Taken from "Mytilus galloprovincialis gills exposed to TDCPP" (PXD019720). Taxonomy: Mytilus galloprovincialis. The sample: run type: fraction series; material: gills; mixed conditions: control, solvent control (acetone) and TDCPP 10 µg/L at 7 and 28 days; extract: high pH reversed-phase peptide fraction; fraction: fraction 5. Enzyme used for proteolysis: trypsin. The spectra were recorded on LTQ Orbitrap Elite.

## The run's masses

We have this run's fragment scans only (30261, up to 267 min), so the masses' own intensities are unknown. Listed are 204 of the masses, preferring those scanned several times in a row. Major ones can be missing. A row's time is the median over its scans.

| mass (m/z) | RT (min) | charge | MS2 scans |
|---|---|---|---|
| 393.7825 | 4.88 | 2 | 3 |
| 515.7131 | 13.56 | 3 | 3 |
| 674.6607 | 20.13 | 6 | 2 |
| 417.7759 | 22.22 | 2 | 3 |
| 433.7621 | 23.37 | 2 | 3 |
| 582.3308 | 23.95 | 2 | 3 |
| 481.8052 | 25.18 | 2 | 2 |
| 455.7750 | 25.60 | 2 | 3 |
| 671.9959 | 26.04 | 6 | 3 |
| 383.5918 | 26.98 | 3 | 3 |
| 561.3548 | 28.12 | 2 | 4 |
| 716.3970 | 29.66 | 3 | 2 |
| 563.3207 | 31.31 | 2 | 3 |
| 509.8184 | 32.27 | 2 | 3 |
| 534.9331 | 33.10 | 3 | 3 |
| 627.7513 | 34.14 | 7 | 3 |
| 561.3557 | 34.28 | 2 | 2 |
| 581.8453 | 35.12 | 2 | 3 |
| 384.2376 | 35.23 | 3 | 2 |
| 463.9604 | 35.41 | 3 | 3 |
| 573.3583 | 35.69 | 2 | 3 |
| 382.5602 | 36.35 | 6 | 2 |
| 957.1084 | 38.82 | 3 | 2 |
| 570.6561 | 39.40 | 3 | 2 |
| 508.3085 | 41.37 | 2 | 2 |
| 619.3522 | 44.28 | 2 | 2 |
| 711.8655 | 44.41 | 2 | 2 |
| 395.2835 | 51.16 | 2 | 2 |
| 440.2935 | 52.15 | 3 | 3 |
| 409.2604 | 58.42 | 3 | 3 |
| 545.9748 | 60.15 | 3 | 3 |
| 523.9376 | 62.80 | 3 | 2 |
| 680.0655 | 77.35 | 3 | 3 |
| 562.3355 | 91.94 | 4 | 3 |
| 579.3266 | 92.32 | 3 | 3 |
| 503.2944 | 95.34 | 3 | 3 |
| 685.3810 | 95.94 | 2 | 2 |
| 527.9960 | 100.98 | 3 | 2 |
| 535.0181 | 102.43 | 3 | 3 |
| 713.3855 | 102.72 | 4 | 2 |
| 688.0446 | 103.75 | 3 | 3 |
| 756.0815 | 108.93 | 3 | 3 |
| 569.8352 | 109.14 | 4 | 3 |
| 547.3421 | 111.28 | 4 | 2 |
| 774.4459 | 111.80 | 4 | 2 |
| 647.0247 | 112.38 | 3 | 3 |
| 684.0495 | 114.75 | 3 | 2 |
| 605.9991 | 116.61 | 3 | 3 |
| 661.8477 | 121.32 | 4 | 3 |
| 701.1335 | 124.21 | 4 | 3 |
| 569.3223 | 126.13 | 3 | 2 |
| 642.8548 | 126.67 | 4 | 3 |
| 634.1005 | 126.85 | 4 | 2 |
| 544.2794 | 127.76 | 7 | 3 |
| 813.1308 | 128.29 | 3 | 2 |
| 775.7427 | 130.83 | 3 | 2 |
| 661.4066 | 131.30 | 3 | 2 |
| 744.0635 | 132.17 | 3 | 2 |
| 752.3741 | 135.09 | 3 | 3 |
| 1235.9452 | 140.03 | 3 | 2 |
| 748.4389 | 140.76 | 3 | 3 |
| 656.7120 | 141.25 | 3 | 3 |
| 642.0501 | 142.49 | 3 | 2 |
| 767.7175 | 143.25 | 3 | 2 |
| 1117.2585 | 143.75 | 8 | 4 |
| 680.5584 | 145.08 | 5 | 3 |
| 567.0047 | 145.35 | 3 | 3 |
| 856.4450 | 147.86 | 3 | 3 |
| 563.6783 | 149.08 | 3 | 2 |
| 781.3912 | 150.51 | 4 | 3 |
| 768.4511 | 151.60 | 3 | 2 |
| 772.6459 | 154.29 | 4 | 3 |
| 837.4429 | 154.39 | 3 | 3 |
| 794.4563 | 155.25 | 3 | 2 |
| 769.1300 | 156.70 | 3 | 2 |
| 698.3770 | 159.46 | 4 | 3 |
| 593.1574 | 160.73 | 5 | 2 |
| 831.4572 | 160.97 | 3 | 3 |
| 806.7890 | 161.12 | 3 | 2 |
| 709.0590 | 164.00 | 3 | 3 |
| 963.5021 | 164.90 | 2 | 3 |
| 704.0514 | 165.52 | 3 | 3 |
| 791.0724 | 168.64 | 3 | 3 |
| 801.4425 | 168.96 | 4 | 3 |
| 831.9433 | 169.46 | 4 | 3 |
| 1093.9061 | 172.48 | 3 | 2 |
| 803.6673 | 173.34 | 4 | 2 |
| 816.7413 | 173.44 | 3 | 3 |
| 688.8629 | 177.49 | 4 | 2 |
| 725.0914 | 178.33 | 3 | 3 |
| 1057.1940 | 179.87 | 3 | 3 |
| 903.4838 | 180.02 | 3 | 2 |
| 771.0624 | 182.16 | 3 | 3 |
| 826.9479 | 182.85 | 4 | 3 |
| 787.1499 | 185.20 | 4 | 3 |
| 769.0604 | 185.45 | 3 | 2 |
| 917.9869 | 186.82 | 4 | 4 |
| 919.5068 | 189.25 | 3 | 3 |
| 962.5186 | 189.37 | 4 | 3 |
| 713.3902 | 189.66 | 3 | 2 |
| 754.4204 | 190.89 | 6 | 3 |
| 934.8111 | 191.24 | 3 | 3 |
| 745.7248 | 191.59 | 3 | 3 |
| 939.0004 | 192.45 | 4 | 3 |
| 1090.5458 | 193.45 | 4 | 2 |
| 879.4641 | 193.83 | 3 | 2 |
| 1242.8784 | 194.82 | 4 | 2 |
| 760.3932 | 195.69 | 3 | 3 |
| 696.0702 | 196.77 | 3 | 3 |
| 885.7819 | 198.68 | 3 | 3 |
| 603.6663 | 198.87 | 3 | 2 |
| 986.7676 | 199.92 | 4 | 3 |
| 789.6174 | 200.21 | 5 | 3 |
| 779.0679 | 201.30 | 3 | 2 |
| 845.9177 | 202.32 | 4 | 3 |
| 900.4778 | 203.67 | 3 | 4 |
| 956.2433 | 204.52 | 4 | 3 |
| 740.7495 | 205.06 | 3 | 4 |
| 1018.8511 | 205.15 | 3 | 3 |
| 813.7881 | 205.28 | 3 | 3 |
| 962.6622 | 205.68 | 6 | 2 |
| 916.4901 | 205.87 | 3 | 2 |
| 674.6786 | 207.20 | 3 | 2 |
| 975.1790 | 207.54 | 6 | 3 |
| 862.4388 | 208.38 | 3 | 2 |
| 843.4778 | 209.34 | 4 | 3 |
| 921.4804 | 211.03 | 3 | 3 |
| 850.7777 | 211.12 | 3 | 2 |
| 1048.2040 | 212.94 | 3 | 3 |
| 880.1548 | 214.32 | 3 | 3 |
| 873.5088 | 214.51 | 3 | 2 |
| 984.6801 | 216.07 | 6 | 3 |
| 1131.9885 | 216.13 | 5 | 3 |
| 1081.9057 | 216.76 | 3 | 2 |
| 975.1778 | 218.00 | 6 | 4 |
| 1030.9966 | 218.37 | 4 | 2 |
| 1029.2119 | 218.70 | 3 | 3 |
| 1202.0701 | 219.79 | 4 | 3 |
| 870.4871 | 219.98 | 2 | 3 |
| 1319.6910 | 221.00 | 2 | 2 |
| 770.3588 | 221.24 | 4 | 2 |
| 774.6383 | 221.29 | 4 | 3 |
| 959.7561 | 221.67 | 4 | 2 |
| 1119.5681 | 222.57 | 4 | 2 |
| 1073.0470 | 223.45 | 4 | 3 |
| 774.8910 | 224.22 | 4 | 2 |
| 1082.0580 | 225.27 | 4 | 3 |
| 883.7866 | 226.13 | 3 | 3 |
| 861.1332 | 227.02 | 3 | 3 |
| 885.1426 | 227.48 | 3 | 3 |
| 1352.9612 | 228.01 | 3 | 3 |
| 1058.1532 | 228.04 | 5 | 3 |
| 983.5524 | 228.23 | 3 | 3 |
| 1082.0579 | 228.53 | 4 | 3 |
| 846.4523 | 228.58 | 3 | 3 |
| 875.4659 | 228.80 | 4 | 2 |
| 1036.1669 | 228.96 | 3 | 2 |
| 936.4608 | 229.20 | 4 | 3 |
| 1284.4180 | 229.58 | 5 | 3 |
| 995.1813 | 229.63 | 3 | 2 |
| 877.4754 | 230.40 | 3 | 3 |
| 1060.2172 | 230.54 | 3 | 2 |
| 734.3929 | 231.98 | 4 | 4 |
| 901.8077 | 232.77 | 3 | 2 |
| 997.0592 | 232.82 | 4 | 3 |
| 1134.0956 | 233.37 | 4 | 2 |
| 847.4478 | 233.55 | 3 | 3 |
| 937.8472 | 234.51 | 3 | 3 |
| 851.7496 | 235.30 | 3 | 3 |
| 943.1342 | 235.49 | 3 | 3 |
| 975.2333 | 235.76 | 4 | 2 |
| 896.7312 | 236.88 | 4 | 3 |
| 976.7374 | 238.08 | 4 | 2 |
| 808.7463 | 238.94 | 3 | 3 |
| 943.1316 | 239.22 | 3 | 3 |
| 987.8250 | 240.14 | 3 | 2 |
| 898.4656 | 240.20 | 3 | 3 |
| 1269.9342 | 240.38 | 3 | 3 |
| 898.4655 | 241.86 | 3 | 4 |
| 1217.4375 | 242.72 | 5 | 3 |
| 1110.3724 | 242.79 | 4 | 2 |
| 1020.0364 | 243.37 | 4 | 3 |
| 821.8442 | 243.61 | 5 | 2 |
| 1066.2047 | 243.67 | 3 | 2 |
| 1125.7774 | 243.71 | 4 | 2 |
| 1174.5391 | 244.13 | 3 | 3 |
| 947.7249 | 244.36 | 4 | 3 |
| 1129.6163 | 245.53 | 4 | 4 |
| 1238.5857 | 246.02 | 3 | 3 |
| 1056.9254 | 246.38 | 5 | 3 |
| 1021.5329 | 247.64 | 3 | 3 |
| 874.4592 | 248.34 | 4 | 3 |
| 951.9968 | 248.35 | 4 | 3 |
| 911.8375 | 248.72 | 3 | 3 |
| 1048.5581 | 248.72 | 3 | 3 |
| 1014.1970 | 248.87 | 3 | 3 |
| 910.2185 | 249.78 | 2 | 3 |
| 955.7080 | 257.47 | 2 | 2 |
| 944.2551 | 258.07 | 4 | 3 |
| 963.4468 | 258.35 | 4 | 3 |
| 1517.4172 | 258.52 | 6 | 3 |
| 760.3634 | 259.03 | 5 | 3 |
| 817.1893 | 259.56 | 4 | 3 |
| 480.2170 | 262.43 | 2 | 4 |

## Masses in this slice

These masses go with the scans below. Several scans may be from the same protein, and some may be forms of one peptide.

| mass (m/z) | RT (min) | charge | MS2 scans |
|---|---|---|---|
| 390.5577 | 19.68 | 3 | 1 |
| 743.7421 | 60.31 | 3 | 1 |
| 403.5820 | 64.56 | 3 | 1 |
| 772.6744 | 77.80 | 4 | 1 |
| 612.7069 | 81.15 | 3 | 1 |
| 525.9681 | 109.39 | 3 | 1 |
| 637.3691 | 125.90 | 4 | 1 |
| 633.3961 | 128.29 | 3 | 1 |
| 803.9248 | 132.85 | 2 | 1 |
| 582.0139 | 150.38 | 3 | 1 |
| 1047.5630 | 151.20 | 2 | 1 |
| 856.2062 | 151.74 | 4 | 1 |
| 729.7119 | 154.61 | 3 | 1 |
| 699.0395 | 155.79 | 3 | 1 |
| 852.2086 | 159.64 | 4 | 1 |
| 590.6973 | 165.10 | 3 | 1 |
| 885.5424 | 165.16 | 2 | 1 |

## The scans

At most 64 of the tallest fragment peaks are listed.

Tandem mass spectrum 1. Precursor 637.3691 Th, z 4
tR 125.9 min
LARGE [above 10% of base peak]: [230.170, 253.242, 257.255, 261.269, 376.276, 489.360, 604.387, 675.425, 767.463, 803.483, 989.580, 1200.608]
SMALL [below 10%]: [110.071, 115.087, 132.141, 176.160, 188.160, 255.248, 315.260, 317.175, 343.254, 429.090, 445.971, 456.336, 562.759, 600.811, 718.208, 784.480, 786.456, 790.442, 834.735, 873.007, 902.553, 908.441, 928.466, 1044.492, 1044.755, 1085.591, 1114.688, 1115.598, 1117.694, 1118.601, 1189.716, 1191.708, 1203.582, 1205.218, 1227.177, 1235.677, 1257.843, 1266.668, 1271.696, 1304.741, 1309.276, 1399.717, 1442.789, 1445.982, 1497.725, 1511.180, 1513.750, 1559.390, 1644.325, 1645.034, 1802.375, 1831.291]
Matches:
- (tmt)-LIGRDWDDK(tmt)SVQADIK(tmt)	very high, 99%
Source protein: Endoplasmic reticulum chaperone BIP (MGAL_10B043700, A0A8B6DZ82)
Fragment annotation: 230.170 [cleaved tag], 489.360 [y2], 376.276 [y1], 675.425 [y4], 803.483 [y5], 989.580 [y7], 767.463 [b5-NH3], 604.387 [y3], 1200.608 [b8], 902.553 [y6], 343.254 [b1], 786.456 [y5-NH3], 1085.591 [b7], 784.480 [b5], 456.336 [b2], 600.811 [b8^2], 315.260 [a1]

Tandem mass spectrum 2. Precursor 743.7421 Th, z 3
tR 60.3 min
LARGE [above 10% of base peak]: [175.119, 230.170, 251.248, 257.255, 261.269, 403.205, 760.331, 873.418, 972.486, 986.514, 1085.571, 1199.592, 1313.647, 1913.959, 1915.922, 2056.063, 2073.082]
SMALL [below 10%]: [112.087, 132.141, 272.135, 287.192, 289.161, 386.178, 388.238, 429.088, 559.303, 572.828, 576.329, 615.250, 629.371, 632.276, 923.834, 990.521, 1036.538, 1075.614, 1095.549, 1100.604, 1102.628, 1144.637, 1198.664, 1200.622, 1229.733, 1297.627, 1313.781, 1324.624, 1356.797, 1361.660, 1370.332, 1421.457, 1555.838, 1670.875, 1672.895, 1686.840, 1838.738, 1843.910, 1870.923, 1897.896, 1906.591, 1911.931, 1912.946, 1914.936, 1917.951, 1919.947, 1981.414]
Matches:
- (tmt)-GTGNK(tmt)NNIVIQNDNNR	very high, 99%
Source protein: Endoplasmic reticulum chaperone BIP (MGAL_10B043700, A0A8B6DZ82)
Fragment annotation: 972.486 [y8], 403.205 [y3], 873.418 [y7], 230.170 [cleaved tag], 760.331 [y6], 1313.647 [y11], 1085.571 [y9], 175.119 [y1], 632.276 [y5], 272.135 [y2-NH3], 386.178 [y3-NH3], 1144.637 [b7], 1356.797 [b9], 287.192 [b1], 572.828 [b7^2], 289.161 [y2], 629.371 [b8^2], 112.087 [immonium R-NH3], 559.303 [b4], 388.238 [b2], 615.250 [y5-NH3]

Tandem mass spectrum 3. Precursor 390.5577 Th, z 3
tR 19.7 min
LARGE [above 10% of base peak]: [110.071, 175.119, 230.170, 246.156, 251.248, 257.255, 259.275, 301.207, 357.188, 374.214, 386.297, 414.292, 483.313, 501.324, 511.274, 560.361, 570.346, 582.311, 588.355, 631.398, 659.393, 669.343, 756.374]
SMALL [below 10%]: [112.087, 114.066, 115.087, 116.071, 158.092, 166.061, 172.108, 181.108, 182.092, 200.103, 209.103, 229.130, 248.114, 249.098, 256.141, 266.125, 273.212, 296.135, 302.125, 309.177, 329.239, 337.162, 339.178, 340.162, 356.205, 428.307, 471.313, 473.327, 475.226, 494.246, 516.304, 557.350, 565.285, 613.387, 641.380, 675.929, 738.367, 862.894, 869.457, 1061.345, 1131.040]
Matches:
- (tmt)-ALSSAHQAR	very high, 99%
Source protein: Endoplasmic reticulum chaperone BIP (MGAL_10B043700, A0A8B6DZ82)
Fragment annotation: 110.071 [immonium H], 588.355 [b4], 374.214 [y3], 501.324 [b3], 301.207 [b1], 511.274 [y4], 414.292 [b2], 570.346 [b4-H2O], 175.119 [y1], 659.393 [b5], 756.374 [y7], 631.398 [a5], 560.361 [a4], 483.313 [b3-H2O], 246.156 [y2], 357.188 [y3-NH3], 230.170 [cleaved tag], 386.297 [a2], 582.311 [y5], 669.343 [y6], 158.092 [y1-NH3], 266.125 [internal-HQ], 273.212 [a1], 494.246 [y4-NH3], 473.327 [a3], 209.103 [internal-AH], 641.380 [b5-H2O], 869.457 [y8], 356.205 [y3-H2O], 229.130 [y2-NH3], 738.367 [y7-H2O], 181.108 [internal-AH-CO], 200.103 [internal-QA], 172.108 [internal-QA-CO], 337.162 [internal-AHQ], 112.087 [immonium R-NH3], 296.135 [internal-SAH], 565.285 [y5-NH3], 256.141 [y4^2]

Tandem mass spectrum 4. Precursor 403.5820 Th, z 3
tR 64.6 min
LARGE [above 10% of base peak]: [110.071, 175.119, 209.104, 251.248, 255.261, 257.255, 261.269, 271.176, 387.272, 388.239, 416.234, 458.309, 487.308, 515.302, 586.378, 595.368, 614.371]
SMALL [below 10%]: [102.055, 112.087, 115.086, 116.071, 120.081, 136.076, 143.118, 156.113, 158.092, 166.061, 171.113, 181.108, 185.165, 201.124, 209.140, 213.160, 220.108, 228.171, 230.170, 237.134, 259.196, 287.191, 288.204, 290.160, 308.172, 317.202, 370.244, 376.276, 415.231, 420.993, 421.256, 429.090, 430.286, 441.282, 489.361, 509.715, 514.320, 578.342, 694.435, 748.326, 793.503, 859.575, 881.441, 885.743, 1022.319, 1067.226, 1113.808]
Matches:
- (tmt)-GEVVHAVIR	very high, 99%
Source protein: Uncharacterized protein (MGAL_10B016697, A0A8B6FPE6)
Fragment annotation: 110.071 [immonium H], 416.234 [b2], 515.302 [b3], 458.309 [y4], 595.368 [y5], 614.371 [b4], 487.308 [a3], 175.119 [y1], 388.239 [a2], 387.272 [y3], 271.176 [y2-NH3], 209.104 [internal-HA], 586.378 [a4], 230.170 [cleaved tag], 694.435 [y6], 308.172 [internal-VHA], 287.191 [b1], 181.108 [internal-HA-CO], 143.118 [internal-AV-CO], 158.092 [y1-NH3], 288.204 [y2], 185.165 [internal-VI-CO], 171.113 [internal-AV], 578.342 [y5-NH3], 441.282 [y4-NH3], 370.244 [y3-NH3], 102.055 [immonium E], 213.160 [internal-VI], 793.503 [y7], 421.256 [internal-HAVI], 237.134 [internal-VH], 209.140 [internal-VH-CO], 259.196 [a1], 112.087 [immonium R-NH3]

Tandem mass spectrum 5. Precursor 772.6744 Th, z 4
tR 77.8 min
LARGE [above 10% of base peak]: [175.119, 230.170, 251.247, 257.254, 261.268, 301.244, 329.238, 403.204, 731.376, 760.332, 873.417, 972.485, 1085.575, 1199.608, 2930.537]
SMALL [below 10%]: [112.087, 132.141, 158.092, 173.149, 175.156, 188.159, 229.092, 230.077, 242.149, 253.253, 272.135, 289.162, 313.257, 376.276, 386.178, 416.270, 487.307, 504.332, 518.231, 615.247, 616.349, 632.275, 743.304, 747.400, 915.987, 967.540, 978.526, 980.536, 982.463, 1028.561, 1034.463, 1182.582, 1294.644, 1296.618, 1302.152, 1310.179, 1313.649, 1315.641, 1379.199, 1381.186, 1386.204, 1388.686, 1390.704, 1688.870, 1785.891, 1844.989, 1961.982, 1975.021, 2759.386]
Relative to scan 2, this peptide measures about 858.46 Da heavier. The peaks in common include that scan's y2, y3, y5, y6, y7, y8, y9 and y11.
Matches:
- (tmt)-VSAEDK(tmt)GTGNK(tmt)NNIVIQNDNNR	very high, 99%
Source protein: Endoplasmic reticulum chaperone BIP (MGAL_10B043700, A0A8B6DZ82)
Fragment annotation: 230.170 [cleaved tag], 873.417 [y7], 972.485 [y8], 403.204 [y3], 731.376 [b5], 760.332 [y6], 1085.575 [y9], 329.238 [b1], 1199.608 [y10], 175.119 [y1], 301.244 [a1], 1313.649 [y11], 632.275 [y5], 272.135 [y2-NH3], 386.178 [y3-NH3], 518.231 [y4], 416.270 [b2], 616.349 [b4], 615.247 [y5-NH3], 1182.582 [y10-NH3], 743.304 [y6-NH3], 112.087 [immonium R-NH3], 1296.618 [y11-NH3], 289.162 [y2], 487.307 [b3], 158.092 [y1-NH3]

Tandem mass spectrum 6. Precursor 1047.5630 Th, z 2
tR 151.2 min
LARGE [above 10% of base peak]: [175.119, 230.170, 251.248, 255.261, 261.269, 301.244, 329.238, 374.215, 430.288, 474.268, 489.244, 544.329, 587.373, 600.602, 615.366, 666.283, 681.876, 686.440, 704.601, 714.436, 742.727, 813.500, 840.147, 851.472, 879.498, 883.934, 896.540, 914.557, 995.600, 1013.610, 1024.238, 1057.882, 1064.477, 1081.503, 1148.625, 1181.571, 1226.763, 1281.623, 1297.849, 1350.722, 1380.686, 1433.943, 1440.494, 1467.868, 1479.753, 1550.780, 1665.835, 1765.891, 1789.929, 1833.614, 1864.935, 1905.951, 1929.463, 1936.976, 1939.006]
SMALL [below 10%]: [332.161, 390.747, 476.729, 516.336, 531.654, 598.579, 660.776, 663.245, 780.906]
Matches:
- (tmt)-VTNAVVTVPAYFNDAQR	very high, 99%
Source protein: Endoplasmic reticulum chaperone BIP (MGAL_10B043700, A0A8B6DZ82)
Fragment annotation: 1081.503 [y9], 1380.686 [y12], 1765.891 [y16], 714.436 [b5], 1281.623 [y11], 230.170 [cleaved tag], 615.366 [b4], 374.215 [y3], 544.329 [b3], 813.500 [b6], 301.244 [a1], 1479.753 [y13], 914.557 [b7], 329.238 [b1], 587.373 [a4], 896.540 [b7-H2O], 1064.477 [y9-NH3], 1013.610 [b8], 175.119 [y1], 995.600 [b8-H2O], 1550.780 [y14], 430.288 [b2], 686.440 [a5], 489.244 [y4], 516.336 [a3], 332.161 [internal-PAY]

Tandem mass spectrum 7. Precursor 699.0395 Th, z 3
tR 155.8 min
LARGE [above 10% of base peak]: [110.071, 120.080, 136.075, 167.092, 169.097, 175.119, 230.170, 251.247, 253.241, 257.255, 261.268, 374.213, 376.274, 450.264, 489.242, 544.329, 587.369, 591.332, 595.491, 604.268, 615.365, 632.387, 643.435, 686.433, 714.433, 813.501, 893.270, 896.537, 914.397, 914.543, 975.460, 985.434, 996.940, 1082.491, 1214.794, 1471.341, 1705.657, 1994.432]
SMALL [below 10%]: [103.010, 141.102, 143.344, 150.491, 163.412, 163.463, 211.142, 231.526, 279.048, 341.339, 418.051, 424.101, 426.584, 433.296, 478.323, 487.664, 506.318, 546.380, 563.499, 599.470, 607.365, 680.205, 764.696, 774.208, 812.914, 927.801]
Compared with scan 6, this peptide measures about 0.99 Da heavier. Recurring here: that scan's b3, b4, b5, b6, b7, y1, y3 and y4. Shifted by that mass: scan 6's y9 to 1082.491.
Matches:
- (tmt)-VTNAVVTVPAYFN(deam)DAQR	very high, 99%
Source protein: Endoplasmic reticulum chaperone BIP (MGAL_10B043700, A0A8B6DZ82)
Fragment annotation: 615.365 [b4], 714.433 [b5], 1082.491 [y9], 489.242 [y4], 544.329 [b3], 230.170 [cleaved tag], 896.537 [b7-H2O], 136.075 [immonium Y], 120.080 [immonium F], 374.213 [y3], 813.501 [b6], 169.097 [internal-PA], 985.434 [y8], 914.397 [y7], 914.543 [b7], 587.369 [a4], 175.119 [y1], 604.268 [y5], 141.102 [internal-PA-CO]

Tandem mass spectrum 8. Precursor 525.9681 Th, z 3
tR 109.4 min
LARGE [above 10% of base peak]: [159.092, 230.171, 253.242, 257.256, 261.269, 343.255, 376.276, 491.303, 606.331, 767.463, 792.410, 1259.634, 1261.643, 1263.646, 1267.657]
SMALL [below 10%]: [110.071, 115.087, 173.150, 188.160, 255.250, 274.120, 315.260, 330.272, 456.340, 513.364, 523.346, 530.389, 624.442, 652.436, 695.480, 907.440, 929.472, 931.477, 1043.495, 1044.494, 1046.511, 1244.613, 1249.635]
Compared with scan 1, this peptide measures about 970.56 Da lighter. The peaks in common include that scan's b1, b2 and y1.
Matches:
- (tmt)-LIGRDWDDK(tmt)	very high, 99%
Source protein: Endoplasmic reticulum chaperone BIP (MGAL_10B043700, A0A8B6DZ82)
Fragment annotation: 230.171 [cleaved tag], 376.276 [y1], 767.463 [b5-NH3], 159.092 [immonium W], 606.331 [y3], 491.303 [y2], 343.255 [b1], 792.410 [y4], 315.260 [a1], 456.340 [b2], 652.436 [b4-NH3], 907.440 [y5], 1046.511 [y6-NH3], 513.364 [b3]

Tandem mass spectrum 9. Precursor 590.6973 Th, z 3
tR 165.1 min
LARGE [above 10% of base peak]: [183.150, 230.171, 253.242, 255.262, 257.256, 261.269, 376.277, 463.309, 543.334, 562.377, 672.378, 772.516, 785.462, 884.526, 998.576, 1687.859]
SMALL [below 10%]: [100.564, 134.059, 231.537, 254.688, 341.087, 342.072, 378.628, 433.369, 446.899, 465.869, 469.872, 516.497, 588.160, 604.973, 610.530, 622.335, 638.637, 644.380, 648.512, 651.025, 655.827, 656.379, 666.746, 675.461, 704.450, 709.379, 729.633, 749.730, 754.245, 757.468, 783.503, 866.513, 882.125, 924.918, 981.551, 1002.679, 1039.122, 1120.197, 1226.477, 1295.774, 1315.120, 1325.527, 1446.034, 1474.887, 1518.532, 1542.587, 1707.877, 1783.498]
Matches:
- (tmt)-ALEEIVNPIVSK(tmt)	very high, 99%
Source protein: Endoplasmic reticulum chaperone BIP (MGAL_10B043700, A0A8B6DZ82)
Fragment annotation: 672.378 [b4], 785.462 [b5], 998.576 [b7], 562.377 [y3], 463.309 [y2], 884.526 [b6], 772.516 [y5], 543.334 [b3], 376.277 [y1], 230.171 [cleaved tag], 675.461 [y4], 644.380 [a4], 757.468 [a5], 866.513 [b6-H2O], 981.551 [b7-NH3]

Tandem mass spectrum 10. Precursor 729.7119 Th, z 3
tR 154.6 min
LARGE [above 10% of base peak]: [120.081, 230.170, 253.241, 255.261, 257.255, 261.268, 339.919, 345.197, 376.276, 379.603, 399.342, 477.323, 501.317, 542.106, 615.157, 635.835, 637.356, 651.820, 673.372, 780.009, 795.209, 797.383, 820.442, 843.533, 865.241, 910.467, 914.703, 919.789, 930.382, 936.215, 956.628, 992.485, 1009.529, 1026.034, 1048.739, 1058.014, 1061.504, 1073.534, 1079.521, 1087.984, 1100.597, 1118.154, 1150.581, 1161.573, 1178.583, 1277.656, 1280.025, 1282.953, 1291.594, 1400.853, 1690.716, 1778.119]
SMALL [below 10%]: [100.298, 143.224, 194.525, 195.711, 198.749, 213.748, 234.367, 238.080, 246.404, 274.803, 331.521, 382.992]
Matches:
- (tmt)-DLSQFGDSVVIC(cam)C(cam)TK(tmt)	very high, 99%
Source protein: DNA sliding clamp PCNA (MGAL_10B035021, A0A8B6DWP9)
Fragment annotation: 1079.521 [b8], 910.467 [y5], 673.372 [b4], 797.383 [y4], 120.081 [immonium F], 992.485 [b7], 637.356 [y3], 230.170 [cleaved tag], 1061.504 [b8-H2O], 1178.583 [b9], 477.323 [y2], 820.442 [b5], 1277.656 [b10], 376.276 [y1], 1009.529 [y6], 345.197 [b1]

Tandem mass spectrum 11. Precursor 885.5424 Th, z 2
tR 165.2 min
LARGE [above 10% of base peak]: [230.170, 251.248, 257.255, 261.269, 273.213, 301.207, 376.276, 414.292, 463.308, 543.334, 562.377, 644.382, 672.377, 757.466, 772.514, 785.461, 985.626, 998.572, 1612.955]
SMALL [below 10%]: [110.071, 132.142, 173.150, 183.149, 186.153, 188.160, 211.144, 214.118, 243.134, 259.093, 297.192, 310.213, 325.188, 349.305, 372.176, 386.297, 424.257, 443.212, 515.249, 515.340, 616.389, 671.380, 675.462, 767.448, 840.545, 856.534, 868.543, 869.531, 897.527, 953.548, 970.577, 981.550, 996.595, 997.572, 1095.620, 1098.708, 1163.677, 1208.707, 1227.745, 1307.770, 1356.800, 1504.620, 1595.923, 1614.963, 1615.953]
The same neutral mass as scan 9, at another charge and at about the same time. The peaks in common include scan 9's b4, b5, b7, y1, y2, y3, y4 and y5.
Matches:
- (tmt)-ALEEIVNPIVSK(tmt)	very high, 99%
Source protein: Endoplasmic reticulum chaperone BIP (MGAL_10B043700, A0A8B6DZ82)
Fragment annotation: 672.377 [b4], 785.461 [b5], 772.514 [y5], 998.572 [b7], 230.170 [cleaved tag], 463.308 [y2], 543.334 [b3], 301.207 [b1], 562.377 [y3], 644.382 [a4], 414.292 [b2], 376.276 [y1], 273.213 [a1], 757.466 [a5], 985.626 [y7], 1208.707 [b9], 970.577 [a7], 386.297 [a2], 515.340 [a3], 372.176 [internal-LEE], 1227.745 [y9], 325.188 [internal-NPI], 1098.708 [y8], 869.531 [y6-NH3], 183.149 [internal-PI-CO], 1356.800 [y10], 243.134 [internal-LE], 675.462 [y4], 211.144 [internal-PI], 1095.620 [b8], 1307.770 [b10], 214.118 [internal-VN], 424.257 [internal-IVNP], 310.213 [internal-PIV], 981.550 [b7-NH3], 259.093 [internal-EE], 767.448 [b5-H2O], 868.543 [y6-H2O]

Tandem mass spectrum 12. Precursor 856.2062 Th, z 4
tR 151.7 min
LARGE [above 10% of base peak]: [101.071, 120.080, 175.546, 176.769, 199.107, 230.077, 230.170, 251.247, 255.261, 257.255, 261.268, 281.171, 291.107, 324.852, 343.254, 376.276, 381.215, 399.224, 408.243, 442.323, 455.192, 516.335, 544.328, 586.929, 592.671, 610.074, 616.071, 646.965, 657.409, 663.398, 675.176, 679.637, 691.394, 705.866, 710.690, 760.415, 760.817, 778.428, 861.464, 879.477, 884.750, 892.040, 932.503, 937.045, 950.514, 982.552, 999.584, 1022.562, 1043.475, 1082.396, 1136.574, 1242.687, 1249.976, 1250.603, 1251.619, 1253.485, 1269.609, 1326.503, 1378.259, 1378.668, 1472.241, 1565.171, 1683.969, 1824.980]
Matches:
- (tmt)-SQVFSTAADNQPTVTIQVLEGERPM(ox)TK(tmt)	high, 90%
Source protein: Endoplasmic reticulum chaperone BIP (MGAL_10B043700, A0A8B6DZ82)
Fragment annotation: 691.394 [b4], 544.328 [b3], 879.477 [b6], 1136.574 [b9], 778.428 [b5], 950.514 [b7], 861.464 [b6-H2O], 230.170 [cleaved tag], 120.080 [immonium F], 1250.603 [b10], 1378.668 [b11], 932.503 [b7-H2O], 376.276 [y1], 101.071 [immonium Q], 1022.562 [y16^2], 657.409 [y4-CH4SO], 760.415 [b5-H2O], 199.107 [internal-PT], 399.224 [internal-PTVT], 663.398 [a4], 516.335 [a3], 230.077 [internal-DN]

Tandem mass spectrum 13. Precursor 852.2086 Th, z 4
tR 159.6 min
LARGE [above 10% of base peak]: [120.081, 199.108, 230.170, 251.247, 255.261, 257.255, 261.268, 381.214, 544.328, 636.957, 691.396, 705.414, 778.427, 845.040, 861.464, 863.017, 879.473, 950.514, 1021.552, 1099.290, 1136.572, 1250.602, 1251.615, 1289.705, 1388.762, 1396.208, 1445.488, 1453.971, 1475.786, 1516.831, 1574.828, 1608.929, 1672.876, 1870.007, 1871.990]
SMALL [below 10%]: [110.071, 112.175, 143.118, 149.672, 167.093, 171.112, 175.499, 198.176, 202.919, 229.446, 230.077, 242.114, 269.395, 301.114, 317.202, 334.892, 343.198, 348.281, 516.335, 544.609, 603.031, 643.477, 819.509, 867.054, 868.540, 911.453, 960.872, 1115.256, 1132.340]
Relative to scan 12, this peptide measures about 15.99 Da lighter. Shared peaks include scan 12's b3, b4, b5, b6, b7 and b9.
Matches:
- (tmt)-SQVFSTAADNQPTVTIQVLEGERPMTK(tmt)	very high, 99%
Source protein: Endoplasmic reticulum chaperone BIP (MGAL_10B043700, A0A8B6DZ82)
Fragment annotation: 544.328 [b3], 691.396 [b4], 1516.831 [y11], 950.514 [b7], 778.427 [b5], 1136.572 [b9], 879.473 [b6], 120.081 [immonium F], 861.464 [b6-H2O], 1289.705 [y9], 705.414 [y4], 1388.762 [y10], 230.170 [cleaved tag], 199.108 [internal-PT], 1021.552 [b8], 171.112 [internal-PT-CO], 230.077 [internal-DN], 317.202 [b1], 343.198 [internal-TIQ], 516.335 [a3], 301.114 [internal-ADN]

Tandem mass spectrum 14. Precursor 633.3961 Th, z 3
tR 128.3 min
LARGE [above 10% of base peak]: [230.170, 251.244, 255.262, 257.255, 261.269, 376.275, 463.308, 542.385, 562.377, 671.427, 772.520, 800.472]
Compared with scan 11, the neutral mass is about 128.10 Da heavier. The peaks in common include scan 11's y1, y2, y3 and y5. Moved by the same mass: scan 11's b2 to 542.385 (b3 here), b3 to 671.427 (b4 here), b4 to 800.472 (b5 here).
Matches:
- K(tmt)ALEEIVNPIVSK(tmt)	high, 95%
Source protein: Endoplasmic reticulum chaperone BIP (MGAL_10B043700, A0A8B6DZ82)
Fragment annotation: 800.472 [b5], 230.170 [cleaved tag], 772.520 [y5], 671.427 [b4], 463.308 [y2], 542.385 [b3], 562.377 [y3], 376.275 [y1]

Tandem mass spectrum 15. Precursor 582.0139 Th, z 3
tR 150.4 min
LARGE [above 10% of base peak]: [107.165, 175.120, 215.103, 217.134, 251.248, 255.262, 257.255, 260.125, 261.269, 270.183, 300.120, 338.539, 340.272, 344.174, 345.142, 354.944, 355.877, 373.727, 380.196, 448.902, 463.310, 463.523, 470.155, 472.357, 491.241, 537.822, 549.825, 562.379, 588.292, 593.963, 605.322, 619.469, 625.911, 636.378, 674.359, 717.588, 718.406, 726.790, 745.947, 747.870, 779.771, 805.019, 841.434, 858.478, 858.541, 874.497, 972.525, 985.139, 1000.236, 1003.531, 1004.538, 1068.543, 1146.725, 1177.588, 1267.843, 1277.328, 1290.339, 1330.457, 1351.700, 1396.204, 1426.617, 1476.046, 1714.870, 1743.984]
Matches:
- (tmt)-SLEDIANPIVSK(tmt)	moderate, 70%
- none of these	very low, 30%
Source protein: a variant or close relative of Endoplasmic reticulum chaperone BIP (MGAL_10B043700, A0A8B6DZ82), if the peptide is right
Fragment annotation: 674.359 [b4], 562.379 [y3], 463.310 [y2], 858.478 [b6], 972.525 [b7]

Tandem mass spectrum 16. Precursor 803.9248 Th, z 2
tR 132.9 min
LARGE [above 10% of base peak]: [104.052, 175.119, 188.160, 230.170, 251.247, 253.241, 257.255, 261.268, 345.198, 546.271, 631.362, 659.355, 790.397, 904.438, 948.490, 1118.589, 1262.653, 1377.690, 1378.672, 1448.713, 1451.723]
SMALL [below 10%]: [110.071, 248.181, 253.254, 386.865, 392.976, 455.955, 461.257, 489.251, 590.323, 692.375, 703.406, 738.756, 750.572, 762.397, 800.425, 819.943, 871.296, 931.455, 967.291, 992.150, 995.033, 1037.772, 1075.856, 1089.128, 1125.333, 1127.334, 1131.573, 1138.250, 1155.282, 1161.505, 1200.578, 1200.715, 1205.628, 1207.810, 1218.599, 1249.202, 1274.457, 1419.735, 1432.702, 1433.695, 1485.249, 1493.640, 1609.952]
Matches:
- (tmt)-DGSGIMNLGGSLTR	very high, 99%
Source protein: F-actin-capping protein subunit beta (MGAL_10B051770, A0A8B6EAL5)
Fragment annotation: 1262.653 [y13], 904.438 [b7], 659.355 [b5], 230.170 [cleaved tag], 790.397 [b6], 175.119 [y1], 948.490 [y9], 631.362 [a5], 345.198 [b1], 546.271 [b4], 1118.589 [y11], 104.052 [immonium M], 1205.628 [y12], 461.257 [a3], 590.323 [y6], 1200.578 [b11-H2O], 1218.599 [b11], 800.425 [y8-NH3], 703.406 [y7], 1131.573 [b10], 762.397 [a6], 931.455 [y9-NH3], 489.251 [b3]

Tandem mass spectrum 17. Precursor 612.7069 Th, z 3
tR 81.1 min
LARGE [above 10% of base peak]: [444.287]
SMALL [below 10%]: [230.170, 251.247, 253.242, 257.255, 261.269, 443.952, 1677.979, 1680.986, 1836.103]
Matches:
- (tmt)-TATGEDVSLK(tmt)K(tmt)	low, 60%
- none of these	low, 40%
Source protein: Zonadhesin (MGAL_10B036615, A0A8B6D481), if the peptide is right
Fragment annotation: 1836.103 [p], 230.170 [cleaved tag]

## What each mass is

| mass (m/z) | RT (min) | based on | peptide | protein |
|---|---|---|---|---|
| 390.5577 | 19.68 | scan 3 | (tmt)-ALSSAHQAR | Endoplasmic reticulum chaperone BIP (A0A8B6DZ82) |
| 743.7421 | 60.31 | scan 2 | (tmt)-GTGNK(tmt)NNIVIQNDNNR | Endoplasmic reticulum chaperone BIP (A0A8B6DZ82) |
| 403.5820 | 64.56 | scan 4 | (tmt)-GEVVHAVIR | Uncharacterized protein (A0A8B6FPE6) |
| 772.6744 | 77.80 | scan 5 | (tmt)-VSAEDK(tmt)GTGNK(tmt)NNIVIQNDNNR | Endoplasmic reticulum chaperone BIP (A0A8B6DZ82) |
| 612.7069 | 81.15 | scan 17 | (tmt)-TATGEDVSLK(tmt)K(tmt) (uncertain) | Zonadhesin (A0A8B6D481), if the peptide is right |
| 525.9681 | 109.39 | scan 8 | (tmt)-LIGRDWDDK(tmt) | Endoplasmic reticulum chaperone BIP (A0A8B6DZ82) |
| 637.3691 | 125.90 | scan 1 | (tmt)-LIGRDWDDK(tmt)SVQADIK(tmt) | Endoplasmic reticulum chaperone BIP (A0A8B6DZ82) |
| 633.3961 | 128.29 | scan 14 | K(tmt)ALEEIVNPIVSK(tmt) | Endoplasmic reticulum chaperone BIP (A0A8B6DZ82) |
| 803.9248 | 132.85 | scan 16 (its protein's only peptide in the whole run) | (tmt)-DGSGIMNLGGSLTR | F-actin-capping protein subunit beta (A0A8B6EAL5) (rests on one peptide) |
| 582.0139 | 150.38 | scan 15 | (tmt)-SLEDIANPIVSK(tmt) (uncertain) | a variant or close relative of Endoplasmic reticulum chaperone BIP (A0A8B6DZ82), if the peptide is right |
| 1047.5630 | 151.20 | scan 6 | (tmt)-VTNAVVTVPAYFNDAQR | Endoplasmic reticulum chaperone BIP (A0A8B6DZ82) |
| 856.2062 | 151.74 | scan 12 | (tmt)-SQVFSTAADNQPTVTIQVLEGERPM(ox)TK(tmt) | Endoplasmic reticulum chaperone BIP (A0A8B6DZ82) |
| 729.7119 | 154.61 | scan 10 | (tmt)-DLSQFGDSVVIC(cam)C(cam)TK(tmt) | DNA sliding clamp PCNA (A0A8B6DWP9) |
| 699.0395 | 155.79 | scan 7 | (tmt)-VTNAVVTVPAYFN(deam)DAQR | Endoplasmic reticulum chaperone BIP (A0A8B6DZ82) |
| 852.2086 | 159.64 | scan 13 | (tmt)-SQVFSTAADNQPTVTIQVLEGERPMTK(tmt) | Endoplasmic reticulum chaperone BIP (A0A8B6DZ82) |
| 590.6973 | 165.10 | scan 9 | (tmt)-ALEEIVNPIVSK(tmt) | Endoplasmic reticulum chaperone BIP (A0A8B6DZ82) |
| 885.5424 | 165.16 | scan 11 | (tmt)-ALEEIVNPIVSK(tmt) | Endoplasmic reticulum chaperone BIP (A0A8B6DZ82) |

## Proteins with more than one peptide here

- Scans 1, 2, 3, 5, 6, 7, 8, 9, 11, 12, 13 and 14: 9 peptides of Endoplasmic reticulum chaperone BIP (MGAL_10B043700, A0A8B6DZ82). These scans cover residues 149-164, 215-231, 348-356, 498-524, 561-582 and 671-683 of its 712 residues. Scan 15 may belong here too.